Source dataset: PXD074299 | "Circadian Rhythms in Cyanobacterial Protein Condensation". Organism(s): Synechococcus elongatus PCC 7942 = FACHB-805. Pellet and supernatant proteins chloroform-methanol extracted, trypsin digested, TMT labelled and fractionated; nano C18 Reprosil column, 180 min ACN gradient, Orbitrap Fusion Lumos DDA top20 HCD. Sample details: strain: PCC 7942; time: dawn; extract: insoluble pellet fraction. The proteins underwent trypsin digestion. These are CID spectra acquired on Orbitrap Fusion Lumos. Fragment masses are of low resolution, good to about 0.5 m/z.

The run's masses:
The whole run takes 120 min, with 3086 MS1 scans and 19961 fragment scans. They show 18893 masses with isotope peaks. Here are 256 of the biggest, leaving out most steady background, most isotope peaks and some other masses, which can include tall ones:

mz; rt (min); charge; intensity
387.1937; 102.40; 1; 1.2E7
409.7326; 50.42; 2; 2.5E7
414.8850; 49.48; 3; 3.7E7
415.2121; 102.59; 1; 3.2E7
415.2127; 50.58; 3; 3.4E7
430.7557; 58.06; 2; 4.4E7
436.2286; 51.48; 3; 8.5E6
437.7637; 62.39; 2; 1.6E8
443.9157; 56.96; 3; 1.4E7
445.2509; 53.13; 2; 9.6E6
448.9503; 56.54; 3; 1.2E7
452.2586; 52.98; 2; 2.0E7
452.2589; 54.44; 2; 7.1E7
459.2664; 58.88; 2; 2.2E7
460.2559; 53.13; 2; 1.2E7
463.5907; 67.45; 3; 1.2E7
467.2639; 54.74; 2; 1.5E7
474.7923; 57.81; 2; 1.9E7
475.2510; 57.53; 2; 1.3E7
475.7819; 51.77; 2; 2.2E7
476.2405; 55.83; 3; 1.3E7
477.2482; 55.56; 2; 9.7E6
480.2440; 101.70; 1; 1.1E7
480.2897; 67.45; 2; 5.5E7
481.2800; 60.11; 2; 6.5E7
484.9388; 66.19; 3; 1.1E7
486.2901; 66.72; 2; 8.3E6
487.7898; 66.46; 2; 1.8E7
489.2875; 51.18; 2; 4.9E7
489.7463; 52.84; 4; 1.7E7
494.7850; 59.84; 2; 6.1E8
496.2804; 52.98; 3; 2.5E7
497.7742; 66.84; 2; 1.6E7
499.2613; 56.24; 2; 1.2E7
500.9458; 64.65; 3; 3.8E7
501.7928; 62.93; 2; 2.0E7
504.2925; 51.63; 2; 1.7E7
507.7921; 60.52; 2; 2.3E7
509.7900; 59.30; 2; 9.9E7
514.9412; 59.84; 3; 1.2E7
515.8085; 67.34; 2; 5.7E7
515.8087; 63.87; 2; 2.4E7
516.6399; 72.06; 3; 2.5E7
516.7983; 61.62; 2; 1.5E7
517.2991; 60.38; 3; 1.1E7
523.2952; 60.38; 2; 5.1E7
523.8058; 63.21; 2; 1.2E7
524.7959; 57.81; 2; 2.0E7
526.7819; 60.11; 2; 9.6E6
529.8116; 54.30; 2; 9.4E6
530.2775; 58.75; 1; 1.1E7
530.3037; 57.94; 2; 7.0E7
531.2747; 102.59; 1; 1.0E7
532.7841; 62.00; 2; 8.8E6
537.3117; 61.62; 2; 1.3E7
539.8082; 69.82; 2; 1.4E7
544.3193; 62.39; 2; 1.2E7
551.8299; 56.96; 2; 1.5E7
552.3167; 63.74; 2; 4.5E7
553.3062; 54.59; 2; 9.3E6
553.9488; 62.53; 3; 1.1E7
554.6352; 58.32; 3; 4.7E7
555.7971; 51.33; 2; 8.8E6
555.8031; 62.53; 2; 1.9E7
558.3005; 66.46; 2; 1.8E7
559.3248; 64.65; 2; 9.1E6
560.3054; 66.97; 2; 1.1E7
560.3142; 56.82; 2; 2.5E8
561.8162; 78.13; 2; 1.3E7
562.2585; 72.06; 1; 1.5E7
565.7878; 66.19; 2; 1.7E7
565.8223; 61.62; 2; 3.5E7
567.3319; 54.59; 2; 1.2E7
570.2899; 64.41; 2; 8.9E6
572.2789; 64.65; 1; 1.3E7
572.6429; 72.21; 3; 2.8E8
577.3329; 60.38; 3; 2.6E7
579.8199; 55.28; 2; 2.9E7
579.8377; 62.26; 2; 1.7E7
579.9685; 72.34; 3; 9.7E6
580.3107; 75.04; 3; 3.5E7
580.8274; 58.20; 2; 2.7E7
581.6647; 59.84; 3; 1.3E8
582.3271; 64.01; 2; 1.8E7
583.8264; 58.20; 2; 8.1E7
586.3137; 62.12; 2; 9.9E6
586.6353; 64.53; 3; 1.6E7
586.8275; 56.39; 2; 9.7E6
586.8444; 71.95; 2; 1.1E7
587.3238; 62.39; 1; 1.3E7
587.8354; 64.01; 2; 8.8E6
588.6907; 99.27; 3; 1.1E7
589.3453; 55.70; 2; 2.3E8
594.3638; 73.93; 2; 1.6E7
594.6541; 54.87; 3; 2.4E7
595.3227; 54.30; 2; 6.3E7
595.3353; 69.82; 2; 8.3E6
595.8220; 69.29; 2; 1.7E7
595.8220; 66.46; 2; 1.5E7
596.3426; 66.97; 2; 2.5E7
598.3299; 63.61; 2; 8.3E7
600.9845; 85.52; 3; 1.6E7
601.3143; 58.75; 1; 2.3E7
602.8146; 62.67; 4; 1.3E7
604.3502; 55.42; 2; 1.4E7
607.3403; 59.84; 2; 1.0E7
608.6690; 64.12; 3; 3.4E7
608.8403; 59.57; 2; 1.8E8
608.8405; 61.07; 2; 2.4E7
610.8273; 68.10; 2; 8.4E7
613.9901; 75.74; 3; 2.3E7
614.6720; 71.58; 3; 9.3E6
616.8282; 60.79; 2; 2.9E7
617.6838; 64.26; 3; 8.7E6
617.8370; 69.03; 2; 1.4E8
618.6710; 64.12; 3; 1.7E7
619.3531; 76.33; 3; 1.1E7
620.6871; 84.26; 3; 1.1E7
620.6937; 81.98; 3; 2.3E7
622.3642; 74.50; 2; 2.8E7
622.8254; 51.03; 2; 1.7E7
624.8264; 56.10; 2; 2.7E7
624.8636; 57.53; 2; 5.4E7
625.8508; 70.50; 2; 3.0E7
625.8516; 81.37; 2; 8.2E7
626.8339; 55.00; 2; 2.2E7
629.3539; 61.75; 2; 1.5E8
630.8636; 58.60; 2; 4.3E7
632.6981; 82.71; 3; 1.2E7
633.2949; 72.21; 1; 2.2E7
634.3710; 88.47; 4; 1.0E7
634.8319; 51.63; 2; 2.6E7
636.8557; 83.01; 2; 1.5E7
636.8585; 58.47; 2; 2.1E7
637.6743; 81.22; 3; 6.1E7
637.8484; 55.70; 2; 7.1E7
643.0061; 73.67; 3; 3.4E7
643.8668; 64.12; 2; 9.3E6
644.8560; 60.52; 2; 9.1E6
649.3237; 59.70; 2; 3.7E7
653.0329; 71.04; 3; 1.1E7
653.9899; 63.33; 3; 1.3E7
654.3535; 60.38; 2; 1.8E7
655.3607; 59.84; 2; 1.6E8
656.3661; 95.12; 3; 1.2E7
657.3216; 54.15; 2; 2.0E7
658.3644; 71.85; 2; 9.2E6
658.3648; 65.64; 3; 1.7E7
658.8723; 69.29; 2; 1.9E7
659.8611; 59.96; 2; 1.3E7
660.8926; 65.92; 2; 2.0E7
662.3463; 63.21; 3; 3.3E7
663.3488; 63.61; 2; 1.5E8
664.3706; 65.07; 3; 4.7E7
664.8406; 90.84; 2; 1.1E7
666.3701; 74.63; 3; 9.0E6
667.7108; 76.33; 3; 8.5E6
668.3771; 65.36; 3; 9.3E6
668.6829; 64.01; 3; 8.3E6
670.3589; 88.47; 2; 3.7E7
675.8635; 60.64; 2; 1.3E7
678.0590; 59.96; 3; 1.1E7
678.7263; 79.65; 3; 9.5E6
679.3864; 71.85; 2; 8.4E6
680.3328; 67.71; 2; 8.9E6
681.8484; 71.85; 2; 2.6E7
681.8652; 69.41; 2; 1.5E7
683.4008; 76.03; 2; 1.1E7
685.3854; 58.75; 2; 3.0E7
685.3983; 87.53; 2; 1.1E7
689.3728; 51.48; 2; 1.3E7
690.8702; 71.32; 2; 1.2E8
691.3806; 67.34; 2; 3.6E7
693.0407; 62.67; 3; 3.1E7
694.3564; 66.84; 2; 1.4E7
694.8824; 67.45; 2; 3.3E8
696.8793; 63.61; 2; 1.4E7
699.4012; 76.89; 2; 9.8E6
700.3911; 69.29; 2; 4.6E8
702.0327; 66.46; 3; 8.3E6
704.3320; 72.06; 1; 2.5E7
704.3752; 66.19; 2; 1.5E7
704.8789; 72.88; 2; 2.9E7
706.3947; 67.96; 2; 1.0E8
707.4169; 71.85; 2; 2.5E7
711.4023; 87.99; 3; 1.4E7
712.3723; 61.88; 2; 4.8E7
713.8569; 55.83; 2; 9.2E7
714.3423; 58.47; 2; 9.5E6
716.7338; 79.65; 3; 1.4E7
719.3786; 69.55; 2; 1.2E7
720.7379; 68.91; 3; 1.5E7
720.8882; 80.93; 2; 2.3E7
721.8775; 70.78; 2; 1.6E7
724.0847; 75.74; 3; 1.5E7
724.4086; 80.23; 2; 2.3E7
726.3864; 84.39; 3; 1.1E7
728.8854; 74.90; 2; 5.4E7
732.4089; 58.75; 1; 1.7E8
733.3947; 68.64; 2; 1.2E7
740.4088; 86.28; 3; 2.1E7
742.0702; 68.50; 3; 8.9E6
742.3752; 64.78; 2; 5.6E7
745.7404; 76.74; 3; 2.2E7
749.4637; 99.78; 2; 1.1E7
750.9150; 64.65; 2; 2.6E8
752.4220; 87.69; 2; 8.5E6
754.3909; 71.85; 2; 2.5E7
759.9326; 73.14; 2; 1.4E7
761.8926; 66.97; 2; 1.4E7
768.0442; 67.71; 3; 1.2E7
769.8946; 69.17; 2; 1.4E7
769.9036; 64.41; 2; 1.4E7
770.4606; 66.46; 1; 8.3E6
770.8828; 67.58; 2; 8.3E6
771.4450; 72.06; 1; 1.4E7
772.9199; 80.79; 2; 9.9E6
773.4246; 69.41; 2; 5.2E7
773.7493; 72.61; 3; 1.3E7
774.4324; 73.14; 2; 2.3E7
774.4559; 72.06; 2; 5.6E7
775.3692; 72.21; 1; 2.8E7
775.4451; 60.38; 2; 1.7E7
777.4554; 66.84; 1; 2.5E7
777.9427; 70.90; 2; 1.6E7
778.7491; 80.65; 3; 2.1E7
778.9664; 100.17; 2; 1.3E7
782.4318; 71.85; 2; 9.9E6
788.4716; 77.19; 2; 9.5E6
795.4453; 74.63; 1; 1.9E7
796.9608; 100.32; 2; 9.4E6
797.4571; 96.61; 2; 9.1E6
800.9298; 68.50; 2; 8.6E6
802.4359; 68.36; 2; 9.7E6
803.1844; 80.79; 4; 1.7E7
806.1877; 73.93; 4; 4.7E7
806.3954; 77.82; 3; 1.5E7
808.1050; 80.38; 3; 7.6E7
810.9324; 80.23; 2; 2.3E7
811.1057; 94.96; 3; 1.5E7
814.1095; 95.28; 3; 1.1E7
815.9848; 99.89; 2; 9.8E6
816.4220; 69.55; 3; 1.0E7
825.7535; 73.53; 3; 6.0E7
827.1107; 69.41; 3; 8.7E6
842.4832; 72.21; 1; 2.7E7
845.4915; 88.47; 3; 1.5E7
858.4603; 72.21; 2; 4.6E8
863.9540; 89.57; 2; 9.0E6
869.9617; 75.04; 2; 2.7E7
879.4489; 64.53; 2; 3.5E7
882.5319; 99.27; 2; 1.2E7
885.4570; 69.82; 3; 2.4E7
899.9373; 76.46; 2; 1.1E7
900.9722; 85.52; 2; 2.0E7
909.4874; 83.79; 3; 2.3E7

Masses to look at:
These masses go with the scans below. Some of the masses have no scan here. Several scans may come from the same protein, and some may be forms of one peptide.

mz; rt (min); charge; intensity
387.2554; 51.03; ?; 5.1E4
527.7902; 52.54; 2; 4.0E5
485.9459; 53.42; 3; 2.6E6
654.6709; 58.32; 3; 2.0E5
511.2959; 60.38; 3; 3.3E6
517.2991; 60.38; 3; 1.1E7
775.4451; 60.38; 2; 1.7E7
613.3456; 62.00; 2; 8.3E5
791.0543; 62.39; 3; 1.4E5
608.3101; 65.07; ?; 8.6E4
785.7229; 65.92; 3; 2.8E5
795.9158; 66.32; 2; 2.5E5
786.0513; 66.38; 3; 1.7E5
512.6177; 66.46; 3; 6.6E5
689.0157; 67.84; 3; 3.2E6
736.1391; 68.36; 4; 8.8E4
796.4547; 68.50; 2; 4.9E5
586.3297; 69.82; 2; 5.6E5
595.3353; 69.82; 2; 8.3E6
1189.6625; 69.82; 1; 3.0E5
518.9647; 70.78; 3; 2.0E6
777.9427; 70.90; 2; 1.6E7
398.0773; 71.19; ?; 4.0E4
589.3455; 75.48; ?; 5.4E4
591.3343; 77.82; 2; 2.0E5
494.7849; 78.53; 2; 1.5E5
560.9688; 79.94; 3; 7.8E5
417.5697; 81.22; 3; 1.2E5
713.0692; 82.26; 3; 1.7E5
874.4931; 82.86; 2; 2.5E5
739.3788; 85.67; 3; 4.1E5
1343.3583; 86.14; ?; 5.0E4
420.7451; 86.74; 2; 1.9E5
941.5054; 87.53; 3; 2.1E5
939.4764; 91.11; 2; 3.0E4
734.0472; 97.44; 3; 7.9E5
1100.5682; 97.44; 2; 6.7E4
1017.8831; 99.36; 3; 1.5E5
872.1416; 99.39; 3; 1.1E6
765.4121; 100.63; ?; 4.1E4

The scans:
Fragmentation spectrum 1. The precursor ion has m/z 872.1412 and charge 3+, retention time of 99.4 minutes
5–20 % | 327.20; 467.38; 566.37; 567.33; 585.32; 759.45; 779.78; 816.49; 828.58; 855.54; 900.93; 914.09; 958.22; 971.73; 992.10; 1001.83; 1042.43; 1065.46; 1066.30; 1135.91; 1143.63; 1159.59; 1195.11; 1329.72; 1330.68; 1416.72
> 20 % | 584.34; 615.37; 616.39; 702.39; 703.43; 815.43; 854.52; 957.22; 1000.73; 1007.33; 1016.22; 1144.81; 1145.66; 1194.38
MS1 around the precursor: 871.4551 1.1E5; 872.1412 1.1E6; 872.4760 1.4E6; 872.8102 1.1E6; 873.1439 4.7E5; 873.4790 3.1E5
Peak identities: y5+ (615.37), y6+ +S (702.39), y7+ +L (815.43), y20++ (1016.22), y21++ +V (1065.46), y23++ +SA (1144.81), y24++ +V (1194.38), b3+ +NLV (327.20), b6+ +SAV (584.34), b11+ (1143.63), b13+ +SV (1329.72), b19++ (900.93), b20++ +L (957.22), b21++ +S (1000.73), y8-H2O+ (854.52), b6-H2O+ (566.37), b6-NH3+ (567.33), b6+ isotope (585.32), y5+ isotope (616.39), y6+ isotope (703.43), y7+ isotope (816.49), y8-H2O+ isotope (855.54), b13+ isotope (1330.68)
Candidate peptides:
1. NLVSAVPSEVFSVLGSGVGLSPETLR (confidence 90%)
From: Glutathione S-transferase (Synpcc7942_0788, Q31Q49)

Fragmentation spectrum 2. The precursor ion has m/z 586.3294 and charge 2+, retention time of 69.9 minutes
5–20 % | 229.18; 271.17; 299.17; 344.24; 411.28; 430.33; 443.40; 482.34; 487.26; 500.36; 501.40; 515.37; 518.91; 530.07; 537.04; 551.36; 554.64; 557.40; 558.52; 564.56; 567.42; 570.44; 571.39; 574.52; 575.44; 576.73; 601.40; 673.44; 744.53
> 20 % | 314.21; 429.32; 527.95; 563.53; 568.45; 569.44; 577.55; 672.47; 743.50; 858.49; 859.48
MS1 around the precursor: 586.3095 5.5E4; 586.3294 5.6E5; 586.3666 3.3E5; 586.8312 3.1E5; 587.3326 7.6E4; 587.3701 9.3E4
Peak identities: y3+ +LT[-18.0106]V (314.21), y4+ +D (429.32), y6+ +AA (571.39), b1+ +[+229.1629]-N (344.24), b2+ +V (443.40), b4+ +GT (601.40), b6+ +AA (743.50), b7+ +D (858.49), y4-H2O+ (411.28), y5+ or b3+ (500.36), y7+ or b5+ (672.47), prec-H2O++ (577.55), y4+ isotope (430.33), b6+ isotope (744.53), b7+ isotope (859.48)
Candidate peptides:
1. [+229.1629]-NVGTAADLT[-18.0106]V (confidence 85%)
From: Malonyl CoA-acyl carrier protein transacylase (Synpcc7942_1456, Q31N83)

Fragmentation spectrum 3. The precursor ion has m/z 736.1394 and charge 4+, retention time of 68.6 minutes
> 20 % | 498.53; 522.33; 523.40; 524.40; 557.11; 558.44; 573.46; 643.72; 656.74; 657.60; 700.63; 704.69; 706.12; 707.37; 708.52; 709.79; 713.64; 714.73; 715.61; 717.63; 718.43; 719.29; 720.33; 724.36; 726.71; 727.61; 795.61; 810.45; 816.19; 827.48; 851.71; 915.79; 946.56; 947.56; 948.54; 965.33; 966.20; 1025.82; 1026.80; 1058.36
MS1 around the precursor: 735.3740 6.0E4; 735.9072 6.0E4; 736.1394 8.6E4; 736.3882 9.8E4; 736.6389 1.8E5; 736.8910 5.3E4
Peak identities: y7+ (827.48), y13++ (816.19), y14++ +A (851.71), y15++ +Q (915.79), y16++ +V (965.33), y21+++ (795.61), b3+ +[+229.1629]-QTV (558.44), b17++ (1058.36), y7-NH3+ (810.45)
Candidate peptides:
1. [+229.1629]-QTVPGSTIVQAEQQDRFPQQGELR (confidence 60%)
From: Phycobiliprotein ApcE (apcE, P28035), if the peptide is right

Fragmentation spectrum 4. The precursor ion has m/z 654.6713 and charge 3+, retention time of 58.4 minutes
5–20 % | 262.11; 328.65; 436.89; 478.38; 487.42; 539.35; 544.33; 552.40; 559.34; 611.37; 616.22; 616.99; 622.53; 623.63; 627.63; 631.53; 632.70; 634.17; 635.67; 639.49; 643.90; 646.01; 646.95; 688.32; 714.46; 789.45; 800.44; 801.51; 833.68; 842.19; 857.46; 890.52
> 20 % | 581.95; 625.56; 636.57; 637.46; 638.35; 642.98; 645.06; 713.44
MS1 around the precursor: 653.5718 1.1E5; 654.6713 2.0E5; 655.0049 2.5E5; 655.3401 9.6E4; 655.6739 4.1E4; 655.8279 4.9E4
Peak identities: y2+ +SR (262.11), y6++ (328.65), y7+ +G (713.44), y8+ +S (800.44), y9+ +G (857.46), b4+ (688.32), b5+ +T (789.45), b6+ +T (890.52), b9++ +TNG (581.95), b10++ +S (625.56), b8-H2O++ (544.33), b11-H2O++ (645.06), b15-H2O++ (842.19), y7+ isotope (714.46)
Candidate peptides:
1. [+229.1629]-IESETTTNGSGPPTVSR (confidence 99%)
From: General secretion pathway protein D (Synpcc7942_2450, Q31KD9)

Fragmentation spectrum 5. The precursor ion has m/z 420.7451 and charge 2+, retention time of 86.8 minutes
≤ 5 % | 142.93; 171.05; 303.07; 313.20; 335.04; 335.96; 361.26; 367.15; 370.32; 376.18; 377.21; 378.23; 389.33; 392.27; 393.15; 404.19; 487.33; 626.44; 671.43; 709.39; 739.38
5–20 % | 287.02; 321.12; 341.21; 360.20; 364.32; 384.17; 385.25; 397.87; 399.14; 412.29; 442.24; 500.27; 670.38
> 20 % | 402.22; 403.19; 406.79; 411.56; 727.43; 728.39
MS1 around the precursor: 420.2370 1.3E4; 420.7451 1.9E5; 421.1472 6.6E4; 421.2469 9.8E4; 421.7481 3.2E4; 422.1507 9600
Peak identities: no ion series assigned
Candidate peptides: unknown

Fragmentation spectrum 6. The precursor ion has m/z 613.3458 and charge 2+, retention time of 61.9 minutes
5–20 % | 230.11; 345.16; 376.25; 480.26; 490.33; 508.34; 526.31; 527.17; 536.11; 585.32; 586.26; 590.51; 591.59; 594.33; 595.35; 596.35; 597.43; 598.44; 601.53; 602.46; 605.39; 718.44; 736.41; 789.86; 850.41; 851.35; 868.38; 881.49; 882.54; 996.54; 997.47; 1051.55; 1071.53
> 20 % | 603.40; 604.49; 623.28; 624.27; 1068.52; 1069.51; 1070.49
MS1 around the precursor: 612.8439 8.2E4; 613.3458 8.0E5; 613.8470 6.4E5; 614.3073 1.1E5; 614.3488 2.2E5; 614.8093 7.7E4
Peak identities: no ion series assigned
Candidate peptides: none found

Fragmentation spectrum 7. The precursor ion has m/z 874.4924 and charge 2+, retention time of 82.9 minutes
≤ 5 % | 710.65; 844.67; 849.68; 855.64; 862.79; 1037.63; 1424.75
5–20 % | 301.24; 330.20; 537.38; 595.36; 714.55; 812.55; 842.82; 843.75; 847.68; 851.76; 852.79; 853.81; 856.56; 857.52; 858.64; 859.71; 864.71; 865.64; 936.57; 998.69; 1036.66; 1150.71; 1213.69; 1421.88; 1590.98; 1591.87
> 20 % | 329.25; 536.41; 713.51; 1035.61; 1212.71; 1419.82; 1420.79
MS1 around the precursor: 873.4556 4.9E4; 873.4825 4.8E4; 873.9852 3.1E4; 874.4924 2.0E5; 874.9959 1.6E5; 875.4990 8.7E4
Peak identities: y4+ (536.41), y7+ +VVD (849.68), y8+ +S (936.57), y9+ +V (1035.61), y10+ +D (1150.71), y13+ +PTA (1419.82), y13++ (710.65), b1+ +[+229.1629]-V (329.25), b5+ (713.51), b6+ +V (812.55), b8+ +SV (998.69), b10+ +VD (1212.71), a1+ (301.24), prec-H2O++ (865.64), y4+ isotope (537.38), b5+ isotope (714.55), y9+ isotope (1036.66), b10+ isotope (1213.69), y13+ isotope (1420.79)
Candidate peptides:
1. [+229.1629]-VPTADVSVVDLTFR (confidence 99%)
From: Glyceraldehyde-3-phosphate dehydrogenase (Synpcc7942_0245, Q31RP2)

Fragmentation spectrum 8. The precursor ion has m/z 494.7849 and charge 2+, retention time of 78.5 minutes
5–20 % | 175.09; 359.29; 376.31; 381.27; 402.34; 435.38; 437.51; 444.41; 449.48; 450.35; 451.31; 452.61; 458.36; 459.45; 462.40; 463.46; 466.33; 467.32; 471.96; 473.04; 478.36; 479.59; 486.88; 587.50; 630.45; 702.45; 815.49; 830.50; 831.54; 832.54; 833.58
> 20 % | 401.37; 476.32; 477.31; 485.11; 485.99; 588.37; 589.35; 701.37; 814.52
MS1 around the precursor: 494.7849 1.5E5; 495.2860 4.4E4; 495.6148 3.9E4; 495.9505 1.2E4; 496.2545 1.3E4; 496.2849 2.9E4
Peak identities: y1+ +R (175.09), y3+ +IL (401.37), y6+ +GGD (630.45), b1+ +[+229.1629]-E (359.29), b4+ +GGD (588.37), b5+ +I (701.37), b6+ +L (814.52), prec-H2O++ (485.99), y3+ isotope (402.34), b4+ isotope (589.35), b5+ isotope (702.45), b6+ isotope (815.49)
Candidate peptides:
1. [+229.1629]-EGGDILR (confidence 98%)
From: Ribulose bisphosphate carboxylase large chain (cbbL, Q31NB3)

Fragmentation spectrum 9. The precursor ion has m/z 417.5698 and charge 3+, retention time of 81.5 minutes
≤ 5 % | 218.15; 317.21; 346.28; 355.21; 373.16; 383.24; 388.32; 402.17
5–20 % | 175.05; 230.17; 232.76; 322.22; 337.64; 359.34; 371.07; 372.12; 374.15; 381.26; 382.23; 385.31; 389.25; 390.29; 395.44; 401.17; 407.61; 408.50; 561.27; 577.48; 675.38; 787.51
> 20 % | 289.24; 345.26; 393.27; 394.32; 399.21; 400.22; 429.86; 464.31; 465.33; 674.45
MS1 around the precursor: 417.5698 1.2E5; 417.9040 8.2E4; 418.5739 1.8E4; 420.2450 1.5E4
Peak identities: y1+ +R (175.05), y2+ +F (322.22), y3+ +A (393.27), y4+ +A (464.31), y4++ (232.76), y5+ +L (577.48), y5++ (289.24), b1+ +[+229.1629]-D (345.26), b3+ +TD (561.27), b4+ +L (674.45), b5+ +L (787.51), b5++ (394.32), b6++ +A (429.86), b5-H2O++ (385.31), a1+ (317.21), b4+ isotope (675.38)
Candidate peptides:
1. [+229.1629]-DTDLLAAFR (confidence 99%)
From: Ribulose bisphosphate carboxylase large chain (cbbL, Q31NB3)

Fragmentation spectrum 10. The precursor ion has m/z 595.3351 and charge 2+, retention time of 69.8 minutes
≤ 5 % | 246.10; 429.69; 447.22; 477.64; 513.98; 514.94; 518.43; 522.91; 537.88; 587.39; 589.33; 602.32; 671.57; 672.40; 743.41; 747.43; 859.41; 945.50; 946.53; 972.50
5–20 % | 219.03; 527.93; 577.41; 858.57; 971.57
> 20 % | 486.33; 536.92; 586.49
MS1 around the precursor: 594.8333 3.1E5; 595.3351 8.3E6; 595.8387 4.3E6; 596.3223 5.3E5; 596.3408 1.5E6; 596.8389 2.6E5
Relative to scan 2, this peptide measures about 18.01 Da heavier. Shared peaks include that scan's b6+ and b7+. Moved by the same mass: scan 2's y4+ to 447.22, y6+ to 589.33.
Peak identities: y2+ +TV (219.03), y4+ +DL (447.22), y6+ +AA (589.33), b6+ (743.41), b7+ +D (858.57), b8+ +L (971.57), prec-H2O++ (586.49), b7+ isotope (859.41), b8+ isotope (972.50)
Candidate peptides:
1. [+229.1629]-NVGTAADLTV (confidence 99%)
From: Malonyl CoA-acyl carrier protein transacylase (Synpcc7942_1456, Q31N83)

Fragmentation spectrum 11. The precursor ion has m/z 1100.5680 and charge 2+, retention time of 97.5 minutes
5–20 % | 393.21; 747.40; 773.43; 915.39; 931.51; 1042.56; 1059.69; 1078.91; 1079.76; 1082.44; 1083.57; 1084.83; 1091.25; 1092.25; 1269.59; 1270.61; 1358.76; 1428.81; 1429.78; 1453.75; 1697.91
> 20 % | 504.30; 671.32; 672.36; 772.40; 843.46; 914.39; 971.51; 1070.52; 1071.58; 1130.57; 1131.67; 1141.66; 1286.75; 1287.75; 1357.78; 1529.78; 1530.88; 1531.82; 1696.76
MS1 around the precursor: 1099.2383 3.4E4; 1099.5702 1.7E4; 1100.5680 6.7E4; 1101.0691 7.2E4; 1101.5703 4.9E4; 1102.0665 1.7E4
Peak identities: y4+ (504.30), y6+ +QD (747.40), y8+ +AI (931.51), y9+ +Q (1059.69), y10+ +A (1130.57), y12+ +GV (1286.75), y13+ +A (1357.78), y14+ +A (1428.81), y15+ +T (1529.78), b1+ +[+229.1629]-Y (393.21), b3+ +YD (671.32), b4+ +T (772.40), b5+ +A (843.46), b6+ +A (914.39), b7+ +G (971.51), b8+ +V (1070.52), b9+ +A (1141.66), b10+ +Q (1269.59), b12+ +AI (1453.75), b14+ +QD (1696.76), a8+ or y9-NH3+ (1042.56), b3+ isotope (672.36), b4+ isotope (773.43), b6+ isotope (915.39), b8+ isotope (1071.58), y10+ isotope (1131.67), b10+ isotope (1270.61), y12+ isotope (1287.75), y13+ isotope (1358.76), y14+ isotope (1429.78), y15+ isotope (1530.88), b14+ isotope (1697.91)
Candidate peptides:
1. [+229.1629]-YYDTAAGVAQAIQDMVVR (confidence 99%)
From: Methylthioribose-1-phosphate isomerase (mtnA, Q31LP7)

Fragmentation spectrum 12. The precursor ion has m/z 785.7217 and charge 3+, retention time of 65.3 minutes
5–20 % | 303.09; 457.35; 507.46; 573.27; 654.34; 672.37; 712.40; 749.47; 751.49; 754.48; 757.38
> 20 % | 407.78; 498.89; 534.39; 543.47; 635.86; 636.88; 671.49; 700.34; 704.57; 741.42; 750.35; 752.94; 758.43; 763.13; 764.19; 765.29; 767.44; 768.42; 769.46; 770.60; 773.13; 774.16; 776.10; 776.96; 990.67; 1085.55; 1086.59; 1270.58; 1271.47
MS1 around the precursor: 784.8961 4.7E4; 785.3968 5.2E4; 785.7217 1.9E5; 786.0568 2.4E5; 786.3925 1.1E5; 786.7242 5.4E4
Peak identities: y2+ +MK[+229.1629] (507.46), y3+ +M[+15.9949] (654.34), y8+ (1270.58), y8++ (635.86), y9++ +A (671.49), b4+ (700.34), b5++ +N (407.78), b6++ +V (457.35), b8+ +TA (1085.55), b8++ (543.47), b15++ (990.67), b8-H2O++ (534.39), b8+ isotope (1086.59), y8+ isotope (1271.47)
Candidate peptides:
1. [+229.1629]-GHYLNVTAPTC[+57.0215]EEM[+15.9949]MK[+229.1629] (confidence 80%)
2. [+229.1629]-GHYLNVTAPTC[+57.0215]EEMM[+15.9949]K[+229.1629] (confidence 15%)
Positional isomers that this scan does not fully resolve.
From: Ribulose bisphosphate carboxylase large chain (cbbL, Q31NB3)

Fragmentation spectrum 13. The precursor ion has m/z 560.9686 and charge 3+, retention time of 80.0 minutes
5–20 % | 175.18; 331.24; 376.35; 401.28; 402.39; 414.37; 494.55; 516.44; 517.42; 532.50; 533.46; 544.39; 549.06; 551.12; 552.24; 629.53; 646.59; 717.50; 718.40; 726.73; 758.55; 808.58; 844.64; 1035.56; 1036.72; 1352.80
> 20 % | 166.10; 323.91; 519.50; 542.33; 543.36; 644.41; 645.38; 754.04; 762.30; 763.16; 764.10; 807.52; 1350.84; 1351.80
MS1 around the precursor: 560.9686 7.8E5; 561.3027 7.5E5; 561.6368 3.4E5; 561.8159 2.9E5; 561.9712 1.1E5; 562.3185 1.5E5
Peak identities: y1+ +R (175.18), y2+ +R (331.24), y2++ (166.10), y4+ +SD (533.46), y5++ +L (323.91), y8++ +YVE (519.50), b3+ +[+229.1629]-WLD (644.41), b4+ +Y (807.52), b6+ +VE (1035.56), b9+ +LSD (1350.84), b10++ +R (754.04), b3+ isotope (645.38), b4+ isotope (808.58), b6+ isotope (1036.72), b9+ isotope (1351.80)
Candidate peptides:
1. [+229.1629]-WLDYVELSDRR (confidence 99%)
From: ATPase (sek0043, Q8GMQ4)

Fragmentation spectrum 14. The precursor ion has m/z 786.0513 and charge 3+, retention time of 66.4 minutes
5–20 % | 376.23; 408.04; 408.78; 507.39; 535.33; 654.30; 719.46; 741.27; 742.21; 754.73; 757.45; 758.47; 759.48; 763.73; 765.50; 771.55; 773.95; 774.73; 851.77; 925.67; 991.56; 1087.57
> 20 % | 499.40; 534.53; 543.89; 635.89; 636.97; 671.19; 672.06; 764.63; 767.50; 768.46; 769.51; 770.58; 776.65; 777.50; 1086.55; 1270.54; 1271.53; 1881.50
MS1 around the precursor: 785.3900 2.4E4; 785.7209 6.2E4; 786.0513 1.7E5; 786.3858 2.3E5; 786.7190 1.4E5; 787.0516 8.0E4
Peak identities: y1+ +K[+229.1629] (376.23), y2+ +M (507.39), y3+ +M[+15.9949] (654.30), y8+ (1270.54), y8++ (635.89), y9++ +A (671.19), b5++ (408.04), b8+ +VTA (1086.55), b8++ (543.89), b13++ (851.77), b14++ +M[+15.9949] (925.67), b8+ isotope (1087.57), y8+ isotope (1271.53)
Candidate peptides:
1. [+229.1629]-GHYLN[+0.9840]VTAPTC[+57.0215]EEM[+15.9949]MK[+229.1629] (confidence 75%)
From: Ribulose bisphosphate carboxylase large chain (cbbL, Q31NB3), if the peptide is right

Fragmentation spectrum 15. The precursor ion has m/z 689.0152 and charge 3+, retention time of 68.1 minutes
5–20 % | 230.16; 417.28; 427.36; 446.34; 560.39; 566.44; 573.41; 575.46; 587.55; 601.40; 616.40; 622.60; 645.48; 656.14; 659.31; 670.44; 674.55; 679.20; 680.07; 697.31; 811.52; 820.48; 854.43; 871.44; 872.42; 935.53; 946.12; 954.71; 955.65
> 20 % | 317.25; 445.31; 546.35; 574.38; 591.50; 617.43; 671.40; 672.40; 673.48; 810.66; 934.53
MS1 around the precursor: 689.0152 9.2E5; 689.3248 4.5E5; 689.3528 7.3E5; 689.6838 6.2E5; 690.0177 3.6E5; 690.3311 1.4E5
Peak identities: y3+ +NRR (445.31), y5+ +EA (645.48), y7+ +PE (871.44), y9++ +PY (566.44), y11++ +FN (697.31), y13++ +NL (810.66), b3+ +[+229.1629]-TDN (560.39), b5+ +LF (820.48), b6+ +N (934.53), b14++ (946.12), y7-NH3+ (854.43), y7-H2O++ or y3-H2O+ (427.36), y7+ isotope (872.42), b6+ isotope (935.53)
Candidate peptides:
1. [+229.1629]-TDNLFNPYPEEANRR (confidence 99%)
From: UDP-N-acetylglucosamine 2-epimerase (non-hydrolyzing) (Synpcc7942_0552, Q31QT5)

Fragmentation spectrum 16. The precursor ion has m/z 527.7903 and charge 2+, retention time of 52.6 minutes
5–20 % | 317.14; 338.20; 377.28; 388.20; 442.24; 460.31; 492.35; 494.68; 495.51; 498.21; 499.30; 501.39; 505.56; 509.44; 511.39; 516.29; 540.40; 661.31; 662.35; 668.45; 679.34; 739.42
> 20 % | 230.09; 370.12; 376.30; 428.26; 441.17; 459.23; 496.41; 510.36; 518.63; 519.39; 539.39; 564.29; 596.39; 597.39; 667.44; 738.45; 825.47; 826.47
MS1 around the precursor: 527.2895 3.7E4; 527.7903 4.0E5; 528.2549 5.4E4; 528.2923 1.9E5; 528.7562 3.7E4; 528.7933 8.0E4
Peak identities: y1+ +K[+229.1629] (376.30), y2+ +Y (539.39), y3+ +G (596.39), y4+ +A (667.44), y5+ +A (738.45), y6+ +S (825.47), b2+ +TQ (230.09), b3+ +S (317.14), b4+ +A (388.20), b5+ +A (459.23), b6+ +G (516.29), b7+ +Y (679.34), b5-H2O+ (441.17), b6-H2O+ (498.21), b7-H2O+ (661.31), b4-H2O+ or y5++ (370.12), prec-H2O++ (518.63), y1+ isotope (377.28), b5+ isotope (460.31), y2+ isotope (540.40), y3+ isotope (597.39), b7-H2O+ isotope (662.35), y4+ isotope (668.45), y5+ isotope (739.42), y6+ isotope (826.47)
Candidate peptides:
1. TQSAAGYK[+229.1629] (confidence 99%)
From: Ribulose bisphosphate carboxylase large chain (cbbL, Q31NB3)

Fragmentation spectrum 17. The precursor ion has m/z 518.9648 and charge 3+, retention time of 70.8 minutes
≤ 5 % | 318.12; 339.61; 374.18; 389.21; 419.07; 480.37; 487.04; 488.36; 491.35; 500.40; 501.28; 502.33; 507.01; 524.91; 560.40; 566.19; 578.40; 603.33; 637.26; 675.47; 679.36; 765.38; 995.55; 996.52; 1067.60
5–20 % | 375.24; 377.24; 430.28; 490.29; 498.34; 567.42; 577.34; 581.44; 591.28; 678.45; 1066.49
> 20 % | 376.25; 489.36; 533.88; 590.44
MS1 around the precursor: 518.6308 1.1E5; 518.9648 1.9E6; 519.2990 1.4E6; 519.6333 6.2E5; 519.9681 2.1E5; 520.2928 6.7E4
Peak identities: y1+ +K[+229.1629] (376.25), y2+ +L (489.36), y3+ +A (560.40), y4+ +D (675.47), b2+ +[+229.1629]-TV (430.28), b3+ +F (577.34), b4+ +T (678.45), b5+ +S (765.38), b7+ +DD (995.55), b7++ (498.34), b8+ +A (1066.49), b8++ (533.88), b9++ +L (590.44), b5-H2O++ (374.18), b8-H2O++ (524.91), b9-H2O++ (581.44), y1+ isotope (377.24), y2+ isotope (490.29), b3+ isotope (578.40), b4+ isotope (679.36), b7+ isotope (996.52), b8+ isotope (1067.60)
Candidate peptides:
1. [+229.1629]-TVFTSDDALK[+229.1629] (confidence 99%)
From: Dihydrolipoyl dehydrogenase (Synpcc7942_1198, Q31NZ1)

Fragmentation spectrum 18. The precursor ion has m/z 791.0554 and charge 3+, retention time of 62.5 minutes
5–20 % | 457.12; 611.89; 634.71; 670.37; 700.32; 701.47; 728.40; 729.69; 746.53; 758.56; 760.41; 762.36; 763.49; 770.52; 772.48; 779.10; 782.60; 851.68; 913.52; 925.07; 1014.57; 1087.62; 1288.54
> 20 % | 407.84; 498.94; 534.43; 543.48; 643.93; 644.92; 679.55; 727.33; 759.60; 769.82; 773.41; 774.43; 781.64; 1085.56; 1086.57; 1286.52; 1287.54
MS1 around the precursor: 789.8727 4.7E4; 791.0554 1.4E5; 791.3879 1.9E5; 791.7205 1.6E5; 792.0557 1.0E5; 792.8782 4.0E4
Peak identities: y3+ +M[+15.9949]M[+15.9949]K[+229.1629] (670.37), y8+ (1286.52), y8++ (643.93), y9++ +A (679.55), y10++ +T (729.69), b4+ (700.32), b5++ +N (407.84), b6+ +V (913.52), b6++ (457.12), b7+ +T (1014.57), b8+ +A (1085.56), b8++ (543.48), b13++ (851.68), b14++ +M[+15.9949] (925.07), y11-H2O++ (770.52), b8-H2O++ (534.43), b8+ isotope (1086.57), y8+ isotope (1287.54)
Candidate peptides:
1. [+229.1629]-GHYLNVTAPTC[+57.0215]EEM[+15.9949]M[+15.9949]K[+229.1629] (confidence 90%)
From: Ribulose bisphosphate carboxylase large chain (cbbL, Q31NB3)

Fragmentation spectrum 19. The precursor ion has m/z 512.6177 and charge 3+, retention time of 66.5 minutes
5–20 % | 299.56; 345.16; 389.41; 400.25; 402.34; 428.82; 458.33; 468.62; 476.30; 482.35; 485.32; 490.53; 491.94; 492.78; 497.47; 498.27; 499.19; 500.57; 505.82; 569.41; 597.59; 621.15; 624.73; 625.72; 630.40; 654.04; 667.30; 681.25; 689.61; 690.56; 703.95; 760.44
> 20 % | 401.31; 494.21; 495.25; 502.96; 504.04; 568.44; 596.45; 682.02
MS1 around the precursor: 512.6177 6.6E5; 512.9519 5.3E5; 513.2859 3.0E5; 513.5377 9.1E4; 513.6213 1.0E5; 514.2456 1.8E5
Peak identities: y3+ +ILR (401.31), y6+ +GGD (630.40), y10++ (596.45), b1+ +[+229.1629]-D (345.16), b4++ +LYR (389.41), b6++ +EG (482.35), b8++ +GD (568.44), b4-NH3+ (760.44), b2+ or y8++ (458.33), y3+ isotope (402.34)
Candidate peptides:
1. [+229.1629]-DLYREGGDILR (confidence 99%)
From: Ribulose bisphosphate carboxylase large chain (cbbL, Q31NB3)

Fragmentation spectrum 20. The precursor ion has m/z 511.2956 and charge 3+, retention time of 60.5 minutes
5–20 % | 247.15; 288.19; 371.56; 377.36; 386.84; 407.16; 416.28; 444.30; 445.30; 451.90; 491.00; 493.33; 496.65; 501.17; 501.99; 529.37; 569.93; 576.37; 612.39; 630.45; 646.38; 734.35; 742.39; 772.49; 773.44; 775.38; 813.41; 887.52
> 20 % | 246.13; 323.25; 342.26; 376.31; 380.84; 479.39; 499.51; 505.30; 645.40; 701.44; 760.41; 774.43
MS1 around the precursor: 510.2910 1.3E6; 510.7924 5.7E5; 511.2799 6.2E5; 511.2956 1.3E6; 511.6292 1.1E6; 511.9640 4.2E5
Peak identities: y1+ +K[+229.1629] (376.31), y2+ +E (505.30), y4+ +GT[-18.0106] (645.40), y4++ (323.25), y5+ +D (760.41), y5++ (380.84), y6++ +A (416.28), y7++ +A (451.90), b3+ +[+229.1629]-VTV (529.37), b4+ +T (630.45), b5+ +A (701.44), b6+ +A (772.49), b6++ (386.84), b7+ +D (887.52), b7++ (444.30), y5-H2O+ (742.39), y6-H2O+ (813.41), y8-H2O++ (493.33), b4-H2O+ (612.39), b5-H2O++ (342.26), b10-H2O++ (569.93), y1+ isotope (377.36), y4+ isotope (646.38)
Candidate peptides:
1. [+229.1629]-VTVTAADGT[-18.0106]EK[+229.1629] (confidence 85%)
From: Dihydrolipoyl dehydrogenase (Synpcc7942_1198, Q31NZ1)

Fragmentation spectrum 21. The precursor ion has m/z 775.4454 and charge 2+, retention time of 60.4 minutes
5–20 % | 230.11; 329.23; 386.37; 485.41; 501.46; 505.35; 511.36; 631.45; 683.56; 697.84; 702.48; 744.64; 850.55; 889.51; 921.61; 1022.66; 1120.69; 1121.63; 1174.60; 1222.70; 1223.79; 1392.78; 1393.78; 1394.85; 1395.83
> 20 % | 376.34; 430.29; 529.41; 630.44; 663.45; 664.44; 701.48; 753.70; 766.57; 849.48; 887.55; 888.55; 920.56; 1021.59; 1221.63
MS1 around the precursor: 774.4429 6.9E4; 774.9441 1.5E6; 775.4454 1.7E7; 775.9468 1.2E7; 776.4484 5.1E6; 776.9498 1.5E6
Against scan 20, the neutral mass is about 18.01 Da heavier. Recurring here: scan 20's b3+, b4+, b5+, b7+, y1+ and y2+. Moved by the same mass: that scan's y4+ to 663.45.
Peak identities: y1+ +K[+229.1629] (376.34), y2+ +E (505.35), y4+ +GT (663.45), y6+ +AD (849.48), y7+ +A (920.56), y8+ +T (1021.59), y9+ +V (1120.69), y10+ +T (1221.63), b1+ +[+229.1629]-V (329.23), b2+ +T (430.29), b3+ +V (529.41), b4+ +T (630.44), b5+ +A (701.48), b7+ +AD (887.55), b10+ +GTE (1174.60), b3-H2O+ (511.36), b5-H2O+ (683.56), a3+ (501.46), a6+ (744.64), prec-H2O++ (766.57), b4+ isotope (631.45), y4+ isotope (664.44), b5+ isotope (702.48), y6+ isotope (850.55), b7+ isotope (888.55), y7+ isotope (921.61), y8+ isotope (1022.66), y9+ isotope (1121.63), y10+ isotope (1222.70)
Candidate peptides:
1. [+229.1629]-VTVTAADGTEK[+229.1629] (confidence 99%)
From: Dihydrolipoyl dehydrogenase (Synpcc7942_1198, Q31NZ1)

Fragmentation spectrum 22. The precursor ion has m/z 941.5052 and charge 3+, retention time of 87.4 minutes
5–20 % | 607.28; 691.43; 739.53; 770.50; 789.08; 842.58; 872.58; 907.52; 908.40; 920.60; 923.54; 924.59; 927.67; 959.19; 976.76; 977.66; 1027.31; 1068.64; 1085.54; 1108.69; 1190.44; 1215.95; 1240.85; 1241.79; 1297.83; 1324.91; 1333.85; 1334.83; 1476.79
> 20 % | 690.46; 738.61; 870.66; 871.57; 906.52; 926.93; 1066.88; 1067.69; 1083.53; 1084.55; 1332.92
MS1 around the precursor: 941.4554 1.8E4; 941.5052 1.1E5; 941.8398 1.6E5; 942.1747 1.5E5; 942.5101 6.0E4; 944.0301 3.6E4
Peak identities: y6+ (690.46), y8+ +TD (906.52), y11++ +PK[+229.1629]D (738.61), y12++ +T (789.08), y13++ +Y (870.66), y15++ +PD (976.76), y16++ +T (1027.31), y17++ +Y (1108.69), y18++ +Y (1190.44), y19++ +T (1240.85), b3+ +[+229.1629]-LTY (607.28), b4+ +Y (770.50), b7+ +TPD (1083.53), b12++ (959.19), b14++ +TD (1066.88), b17++ +LLA (1215.95), b19++ +AF (1324.91), y6+ isotope (691.43), y8+ isotope (907.52), b7+ isotope (1084.55)
Candidate peptides:
1. [+229.1629]-LTYYTPDYTPK[+229.1629]DTDLLAAFR (confidence 99%)
From: Ribulose bisphosphate carboxylase large chain (cbbL, Q31NB3)

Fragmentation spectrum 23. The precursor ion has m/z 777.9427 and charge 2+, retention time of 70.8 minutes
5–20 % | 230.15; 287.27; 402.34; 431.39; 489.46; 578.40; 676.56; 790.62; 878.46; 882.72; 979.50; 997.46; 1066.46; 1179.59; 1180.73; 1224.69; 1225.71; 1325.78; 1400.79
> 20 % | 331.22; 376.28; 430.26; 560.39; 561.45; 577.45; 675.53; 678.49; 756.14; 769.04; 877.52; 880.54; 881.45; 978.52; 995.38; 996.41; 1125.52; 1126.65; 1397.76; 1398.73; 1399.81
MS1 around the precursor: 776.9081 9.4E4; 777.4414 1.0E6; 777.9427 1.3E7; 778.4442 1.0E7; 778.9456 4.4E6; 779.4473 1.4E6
Same neutral mass as scan 17, in a different charge state and at about the same time. The peaks in common include that scan's b3+, b4+, b7+, b8+, y1+, y2+, y3+ and y4+.
Peak identities: y1+ +K[+229.1629] (376.28), y2+ +L (489.46), y3+ +A (560.39), y4+ +D (675.53), y5+ +D (790.62), y6+ +S (877.52), y7+ +T (978.52), y8+ +F (1125.52), y9+ +V (1224.69), b1+ +[+229.1629]-T (331.22), b2+ +V (430.26), b3+ +F (577.45), b4+ +T (678.49), b6+ +SD (880.54), b7+ +D (995.38), b8+ +A (1066.46), b9+ +L (1179.59), a2+ (402.34), prec-H2O++ (769.04), b2+ isotope (431.39), y3+ isotope (561.45), b3+ isotope (578.40), y4+ isotope (676.56), y6+ isotope (878.46), b6+ isotope (881.45), y7+ isotope (979.50), b7+ isotope (996.41), y8+ isotope (1126.65), b9+ isotope (1180.73), y9+ isotope (1225.71)
Candidate peptides:
1. [+229.1629]-TVFTSDDALK[+229.1629] (confidence 99%)
From: Dihydrolipoyl dehydrogenase (Synpcc7942_1198, Q31NZ1)

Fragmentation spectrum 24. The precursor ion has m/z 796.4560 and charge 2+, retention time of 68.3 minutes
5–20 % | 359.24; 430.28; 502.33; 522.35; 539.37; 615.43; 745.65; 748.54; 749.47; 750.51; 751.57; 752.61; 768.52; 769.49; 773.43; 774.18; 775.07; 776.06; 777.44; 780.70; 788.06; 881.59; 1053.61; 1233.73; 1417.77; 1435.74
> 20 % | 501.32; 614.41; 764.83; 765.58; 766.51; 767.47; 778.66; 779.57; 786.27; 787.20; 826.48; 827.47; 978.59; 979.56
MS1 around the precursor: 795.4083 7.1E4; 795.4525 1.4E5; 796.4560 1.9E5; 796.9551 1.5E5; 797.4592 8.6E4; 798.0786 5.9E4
Peak identities: y5+ (539.37), y7+ +QV (766.51), y8+ +N[+0.9840] (881.59), y9+ +P (978.59), y12+ +AAL (1233.73), b1+ +[+229.1629]-E (359.24), b2+ +A (430.28), b3+ +A (501.32), b4+ +L (614.41), b6+ +PN[+0.9840] (826.48), b8+ +QV (1053.61), b12+ (1417.77), y5-NH3+ (522.35), y7-NH3+ (749.47), prec-H2O++ (787.20), b3+ isotope (502.33), b4+ isotope (615.43), y7-NH3+ isotope (750.51), y7+ isotope (767.47), b6+ isotope (827.47), y9+ isotope (979.56)
Candidate peptides:
1. [+229.1629]-EAALPN[+0.9840]QVPGPLR (confidence 99%)
From: Glutathione S-transferase (Synpcc7942_0788, Q31Q49)

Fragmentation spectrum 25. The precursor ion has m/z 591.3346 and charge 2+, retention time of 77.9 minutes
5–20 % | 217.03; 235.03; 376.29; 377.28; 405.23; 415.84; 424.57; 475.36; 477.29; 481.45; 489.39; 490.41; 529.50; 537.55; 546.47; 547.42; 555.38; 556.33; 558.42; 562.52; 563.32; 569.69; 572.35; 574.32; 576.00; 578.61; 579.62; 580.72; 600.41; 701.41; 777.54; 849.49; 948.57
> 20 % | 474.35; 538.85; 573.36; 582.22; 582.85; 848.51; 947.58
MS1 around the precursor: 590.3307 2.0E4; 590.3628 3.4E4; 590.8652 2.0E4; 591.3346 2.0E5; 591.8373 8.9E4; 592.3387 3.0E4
Peak identities: y2+ +ES (235.03), b4+ (600.41), b5+ +T (701.41), b6+ +F (848.51), b7+ +V (947.58), y2-H2O+ (217.03), a4+ (572.35), b6+ isotope (849.49), b7+ isotope (948.57)
Candidate peptides:
1. [+229.1629]-LGTVTFVES (confidence 98%)
From: Phycobiliprotein ApcE (apcE, P28035)

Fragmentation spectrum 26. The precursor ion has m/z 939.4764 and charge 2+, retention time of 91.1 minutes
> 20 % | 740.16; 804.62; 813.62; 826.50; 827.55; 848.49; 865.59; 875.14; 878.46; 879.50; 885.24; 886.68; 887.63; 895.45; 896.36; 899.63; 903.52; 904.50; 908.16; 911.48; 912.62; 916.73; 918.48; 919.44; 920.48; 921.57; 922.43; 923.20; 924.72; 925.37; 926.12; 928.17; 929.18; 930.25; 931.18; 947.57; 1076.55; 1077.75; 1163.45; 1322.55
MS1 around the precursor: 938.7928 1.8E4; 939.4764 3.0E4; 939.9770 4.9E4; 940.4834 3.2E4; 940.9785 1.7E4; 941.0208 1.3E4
Peak identities: b6+ (848.49), b7+ +V (947.57), b8+ +E (1076.55)
Candidate peptides:
1. [+229.1629]-LGTVTFVESSGGGGFFS (confidence 70%)
From: Phycobiliprotein ApcE (apcE, P28035), if the peptide is right

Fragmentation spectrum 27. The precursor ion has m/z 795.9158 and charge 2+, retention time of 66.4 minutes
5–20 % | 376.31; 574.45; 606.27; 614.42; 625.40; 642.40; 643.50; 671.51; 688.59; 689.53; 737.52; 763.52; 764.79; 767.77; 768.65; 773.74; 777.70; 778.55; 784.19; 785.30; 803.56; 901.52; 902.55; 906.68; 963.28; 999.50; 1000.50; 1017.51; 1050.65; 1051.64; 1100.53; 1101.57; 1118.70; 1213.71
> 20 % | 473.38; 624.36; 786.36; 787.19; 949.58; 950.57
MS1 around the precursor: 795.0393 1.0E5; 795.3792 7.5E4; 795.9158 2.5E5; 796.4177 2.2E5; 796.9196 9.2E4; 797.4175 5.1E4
Peak identities: y1+ +K[+229.1629] (376.31), y2+ +P (473.38), y3+ +T (574.45), y4+ +Y (737.52), y6+ +PD (949.58), y7+ +T (1050.65), y8+ +Y (1213.71), b5+ (642.40), b8+ +PDY (1017.51), b9+ +T (1118.70), b5-H2O+ (624.36), b8-H2O+ (999.50), b9-H2O+ (1100.53), a5+ (614.42), prec-H2O++ (787.19), b5+ isotope (643.50), y6+ isotope (950.57), y7+ isotope (1051.64)
Candidate peptides:
1. LTYYTPDYTPK[+229.1629] (confidence 99%)
From: Ribulose bisphosphate carboxylase large chain (cbbL, Q31NB3)

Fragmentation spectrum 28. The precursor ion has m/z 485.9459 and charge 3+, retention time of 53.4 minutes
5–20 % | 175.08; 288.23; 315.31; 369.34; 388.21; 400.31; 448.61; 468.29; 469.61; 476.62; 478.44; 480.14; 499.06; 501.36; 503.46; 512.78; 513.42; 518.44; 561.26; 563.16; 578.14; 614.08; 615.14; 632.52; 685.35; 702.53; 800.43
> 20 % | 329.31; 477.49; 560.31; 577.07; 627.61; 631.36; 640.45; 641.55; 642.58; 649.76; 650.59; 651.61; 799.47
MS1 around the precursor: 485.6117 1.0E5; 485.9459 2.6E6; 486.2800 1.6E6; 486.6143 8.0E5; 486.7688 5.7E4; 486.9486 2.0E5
Peak identities: y1+ +R (175.08), y4+ +AQE (503.46), y5+ +G (560.31), y6+ +A (631.36), y7+ +A (702.53), y8+ +P (799.47), y8++ (400.31), b2+ +[+229.1629]-AS (388.21), b3+ +L (501.36), b4++ +R (329.31), b8++ (477.49), b9++ +A (512.78), b10++ +Q (577.07), b11++ +E (641.55), y7-NH3+ (685.35), b4-NH3+ (640.45), b8-H2O++ (468.29), prec-H2O+++ (480.14), y5+ isotope (561.26), y8+ isotope (800.43)
Candidate peptides:
1. [+229.1629]-ASLRPAAGAQER (confidence 99%)
From: Phycobiliprotein ApcE (apcE, P28035)

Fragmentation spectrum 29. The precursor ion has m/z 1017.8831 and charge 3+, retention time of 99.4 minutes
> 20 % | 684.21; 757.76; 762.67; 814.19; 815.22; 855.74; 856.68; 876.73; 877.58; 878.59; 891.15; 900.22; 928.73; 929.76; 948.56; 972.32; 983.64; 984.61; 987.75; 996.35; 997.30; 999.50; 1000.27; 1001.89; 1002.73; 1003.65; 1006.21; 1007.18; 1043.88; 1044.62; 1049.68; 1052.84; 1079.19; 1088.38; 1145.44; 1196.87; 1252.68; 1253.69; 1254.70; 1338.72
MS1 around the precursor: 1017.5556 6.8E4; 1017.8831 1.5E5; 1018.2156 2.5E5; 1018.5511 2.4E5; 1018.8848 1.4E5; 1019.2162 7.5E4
Peak identities: y5+ (762.67), y6+ +N[+0.9840] (877.58), y7+ +A (948.56), y8+ +T (1049.68), y10+ +GF (1253.69), b7+ (983.64), b12++ (814.19), b14++ +TA (900.22), b15++ +G (928.73), b17++ +FT (1052.84), b18++ +A (1088.38), b19++ +N[+0.9840] (1145.44), b23++ (1338.72), y20++ or y9+ (1196.87), y10+ isotope (1254.70)
Candidate peptides:
1. [+229.1629]-ELGMPIIMHDFLTAGFTAN[+0.9840]TTLAK[+229.1629] (confidence 85%)
From: Ribulose bisphosphate carboxylase large chain (cbbL, Q31NB3)

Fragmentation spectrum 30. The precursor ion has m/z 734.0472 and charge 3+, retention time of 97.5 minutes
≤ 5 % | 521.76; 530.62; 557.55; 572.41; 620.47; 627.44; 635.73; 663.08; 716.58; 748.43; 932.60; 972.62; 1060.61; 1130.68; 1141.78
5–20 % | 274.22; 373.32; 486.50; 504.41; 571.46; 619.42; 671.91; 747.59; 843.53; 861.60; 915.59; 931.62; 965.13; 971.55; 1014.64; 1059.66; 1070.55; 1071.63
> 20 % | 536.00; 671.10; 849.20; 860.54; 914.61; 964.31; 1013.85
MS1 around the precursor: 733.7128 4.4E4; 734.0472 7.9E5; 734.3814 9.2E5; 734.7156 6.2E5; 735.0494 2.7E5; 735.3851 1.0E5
The same neutral mass as scan 11, at another charge and at about the same time. The peaks in common include scan 11's b7+, b8+, b9+, y4+, y6+, y8+, y9+ and y10+.
Peak identities: y2+ +VR (274.22), y3+ +V (373.32), y4+ +M (504.41), y5+ +D (619.42), y6+ +Q (747.59), y7+ +I (860.54), y8+ +A (931.62), y9+ +Q (1059.66), y9++ (530.62), y10+ +A (1130.68), b5+ (843.53), b7+ +AG (971.55), b8+ +V (1070.55), b8++ (536.00), b9+ +A (1141.78), b9++ (571.46), b11++ +QA (671.10), b14++ +IQD (849.20), b16++ +MV (964.31), b17++ +V (1013.85), b7++ or y4-H2O+ (486.50), y5+ isotope (620.47), y6+ isotope (748.43), y7+ isotope (861.60), y8+ isotope (932.60), b7+ isotope (972.62), y9+ isotope (1060.61), b8+ isotope (1071.63)
Candidate peptides:
1. [+229.1629]-YYDTAAGVAQAIQDMVVR (confidence 99%)
From: Methylthioribose-1-phosphate isomerase (mtnA, Q31LP7)

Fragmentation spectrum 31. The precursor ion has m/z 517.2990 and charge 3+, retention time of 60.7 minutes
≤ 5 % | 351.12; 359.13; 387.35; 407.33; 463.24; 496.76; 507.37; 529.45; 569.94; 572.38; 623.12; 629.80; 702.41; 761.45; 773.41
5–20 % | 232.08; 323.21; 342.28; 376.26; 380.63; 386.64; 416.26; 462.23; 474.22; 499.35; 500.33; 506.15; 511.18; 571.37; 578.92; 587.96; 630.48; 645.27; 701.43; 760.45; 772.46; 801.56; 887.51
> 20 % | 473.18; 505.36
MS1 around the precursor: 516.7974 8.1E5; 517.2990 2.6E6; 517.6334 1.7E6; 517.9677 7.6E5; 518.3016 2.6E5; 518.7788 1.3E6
Same neutral mass as scan 21, in a different charge state and at about the same time. Recurring here: that scan's b3+, b4+, b5+, b7+, y1+ and y2+.
Peak identities: y1+ +K[+229.1629] (376.26), y2+ +E (505.36), y8++ (511.18), b3+ +[+229.1629]-VTV (529.45), b4+ +T (630.48), b5+ +A (701.43), b6+ +A (772.46), b7+ +D (887.51), b8++ +G (473.18), b10++ +TE (587.96), y4-H2O+ (645.27), y5-H2O++ (380.63), y6-H2O++ (416.26), b5-H2O++ (342.28), b10-H2O++ (578.92), b5+ isotope (702.41), b6+ isotope (773.41)
Candidate peptides:
1. [+229.1629]-VTVTAADGTEK[+229.1629] (confidence 99%)
From: Dihydrolipoyl dehydrogenase (Synpcc7942_1198, Q31NZ1)

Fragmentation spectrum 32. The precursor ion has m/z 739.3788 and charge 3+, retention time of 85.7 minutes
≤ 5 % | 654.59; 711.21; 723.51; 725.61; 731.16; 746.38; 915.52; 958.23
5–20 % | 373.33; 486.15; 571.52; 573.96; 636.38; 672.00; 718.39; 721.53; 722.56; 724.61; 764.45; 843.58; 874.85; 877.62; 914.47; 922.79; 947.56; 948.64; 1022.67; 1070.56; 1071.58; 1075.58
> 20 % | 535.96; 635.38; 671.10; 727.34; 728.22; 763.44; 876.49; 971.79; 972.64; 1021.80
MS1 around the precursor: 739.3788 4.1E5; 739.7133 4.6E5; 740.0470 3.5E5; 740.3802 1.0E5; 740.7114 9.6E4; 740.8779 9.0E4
Compared with scan 11, the neutral mass is about 15.99 Da heavier. Shared peaks include that scan's b5+, b6+ and b8+. Shifted by that mass: scan 11's y6+ to 763.44, y8+ to 947.56, y9+ to 1075.58.
Peak identities: y3+ +VVR (373.33), y5+ +DM[+15.9949] (635.38), y6+ +Q (763.44), y7+ +I (876.49), y8+ +A (947.56), y9+ +Q (1075.58), y10++ +A (573.96), b5+ (843.58), b6+ +A (914.47), b8+ +GV (1070.56), b8++ (535.96), b9++ +A (571.52), b11++ +QA (671.10), b12++ +I (727.34), b15++ +QDM[+15.9949] (922.79), b17++ +VV (1021.80), y6-NH3+ (746.38), b12-H2O++ (718.39), y5+ isotope (636.38), y6+ isotope (764.45), y7+ isotope (877.62), b6+ isotope (915.52), y8+ isotope (948.64), b8+ isotope (1071.58)
Candidate peptides:
1. [+229.1629]-YYDTAAGVAQAIQDM[+15.9949]VVR (confidence 99%)
From: Methylthioribose-1-phosphate isomerase (mtnA, Q31LP7)

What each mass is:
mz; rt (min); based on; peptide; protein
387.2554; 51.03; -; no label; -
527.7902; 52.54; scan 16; TQSAAGYK[+229.1629]; cbbL
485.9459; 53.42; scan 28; [+229.1629]-ASLRPAAGAQER; apcE
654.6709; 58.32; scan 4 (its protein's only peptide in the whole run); [+229.1629]-IESETTTNGSGPPTVSR; General secretion pathway protein D (Q31KD9) (rests on one peptide)
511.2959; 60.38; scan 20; [+229.1629]-VTVTAADGT[-18.0106]EK[+229.1629]; Dihydrolipoyl dehydrogenase (Q31NZ1)
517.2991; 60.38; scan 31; [+229.1629]-VTVTAADGTEK[+229.1629]; Dihydrolipoyl dehydrogenase (Q31NZ1)
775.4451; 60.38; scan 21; [+229.1629]-VTVTAADGTEK[+229.1629]; Dihydrolipoyl dehydrogenase (Q31NZ1)
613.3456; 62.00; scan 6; no label; -
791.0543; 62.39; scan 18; [+229.1629]-GHYLNVTAPTC[+57.0215]EEM[+15.9949]M[+15.9949]K[+229.1629]; cbbL
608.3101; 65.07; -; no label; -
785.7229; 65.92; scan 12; [+229.1629]-GHYLNVTAPTC[+57.0215]EEM[+15.9949]MK[+229.1629] (site uncertain); cbbL
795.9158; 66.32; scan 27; LTYYTPDYTPK[+229.1629]; cbbL
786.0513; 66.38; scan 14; [+229.1629]-GHYLN[+0.9840]VTAPTC[+57.0215]EEM[+15.9949]MK[+229.1629] (uncertain); cbbL, if the peptide is right
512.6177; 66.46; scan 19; [+229.1629]-DLYREGGDILR; cbbL
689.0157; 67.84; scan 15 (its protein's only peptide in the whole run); [+229.1629]-TDNLFNPYPEEANRR; UDP-N-acetylglucosamine 2-epimerase (non-hydrolyzing) (Q31QT5) (rests on one peptide)
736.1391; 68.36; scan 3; [+229.1629]-QTVPGSTIVQAEQQDRFPQQGELR (uncertain); apcE, if the peptide is right
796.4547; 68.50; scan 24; [+229.1629]-EAALPN[+0.9840]QVPGPLR; Glutathione S-transferase (Q31Q49)
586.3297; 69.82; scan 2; [+229.1629]-NVGTAADLT[-18.0106]V; Malonyl CoA-acyl carrier protein transacylase (Q31N83)
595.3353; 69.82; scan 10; [+229.1629]-NVGTAADLTV; Malonyl CoA-acyl carrier protein transacylase (Q31N83)
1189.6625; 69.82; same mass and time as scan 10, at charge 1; [+229.1629]-NVGTAADLTV; Malonyl CoA-acyl carrier protein transacylase (Q31N83)
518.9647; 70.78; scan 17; [+229.1629]-TVFTSDDALK[+229.1629]; Dihydrolipoyl dehydrogenase (Q31NZ1)
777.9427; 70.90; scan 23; [+229.1629]-TVFTSDDALK[+229.1629]; Dihydrolipoyl dehydrogenase (Q31NZ1)
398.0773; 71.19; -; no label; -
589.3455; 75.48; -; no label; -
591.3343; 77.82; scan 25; [+229.1629]-LGTVTFVES; apcE
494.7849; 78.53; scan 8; [+229.1629]-EGGDILR; cbbL
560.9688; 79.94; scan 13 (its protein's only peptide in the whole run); [+229.1629]-WLDYVELSDRR; ATPase (Q8GMQ4) (rests on one peptide)
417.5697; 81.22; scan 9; [+229.1629]-DTDLLAAFR; cbbL
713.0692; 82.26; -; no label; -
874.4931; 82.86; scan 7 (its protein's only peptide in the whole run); [+229.1629]-VPTADVSVVDLTFR; Glyceraldehyde-3-phosphate dehydrogenase (Q31RP2) (rests on one peptide)
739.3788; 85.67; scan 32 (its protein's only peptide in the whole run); [+229.1629]-YYDTAAGVAQAIQDM[+15.9949]VVR; mtnA (rests on one peptide)
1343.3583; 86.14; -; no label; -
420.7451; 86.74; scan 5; no label; -
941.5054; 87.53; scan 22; [+229.1629]-LTYYTPDYTPK[+229.1629]DTDLLAAFR; cbbL
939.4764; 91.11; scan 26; [+229.1629]-LGTVTFVESSGGGGFFS (uncertain); apcE, if the peptide is right
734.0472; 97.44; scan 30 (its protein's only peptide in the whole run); [+229.1629]-YYDTAAGVAQAIQDMVVR; mtnA (rests on one peptide)
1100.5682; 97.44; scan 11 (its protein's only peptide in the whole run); [+229.1629]-YYDTAAGVAQAIQDMVVR; mtnA (rests on one peptide)
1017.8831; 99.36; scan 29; [+229.1629]-ELGMPIIMHDFLTAGFTAN[+0.9840]TTLAK[+229.1629]; cbbL
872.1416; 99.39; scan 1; NLVSAVPSEVFSVLGSGVGLSPETLR; Glutathione S-transferase (Q31Q49)
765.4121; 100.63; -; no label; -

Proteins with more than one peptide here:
- Scans 1 and 24: 2 peptides of Glutathione S-transferase (Synpcc7942_0788, Q31Q49). These scans cover residues 121-159 of its 264 residues.
- Scans 8, 9, 12, 16, 18, 19, 22, 27 and 29: 8 peptides of Ribulose bisphosphate carboxylase large chain (cbbL, Q31NB3). These scans cover residues 4-11, 19-38, 234-249, 256-279 and 433-443 of its 472 residues. Scan 14 may belong here too.
- Scans 17, 20, 21, 23 and 31: 2 peptides of Dihydrolipoyl dehydrogenase (Synpcc7942_1198, Q31NZ1). These scans cover residues 127-137 and 164-173 of its 479 residues.
- Scans 25 and 28: 2 peptides of Phycobiliprotein ApcE (apcE, P28035). These scans cover residues 108-116 and 687-698 of its 705 residues. Scans 3 and 26 may belong here too.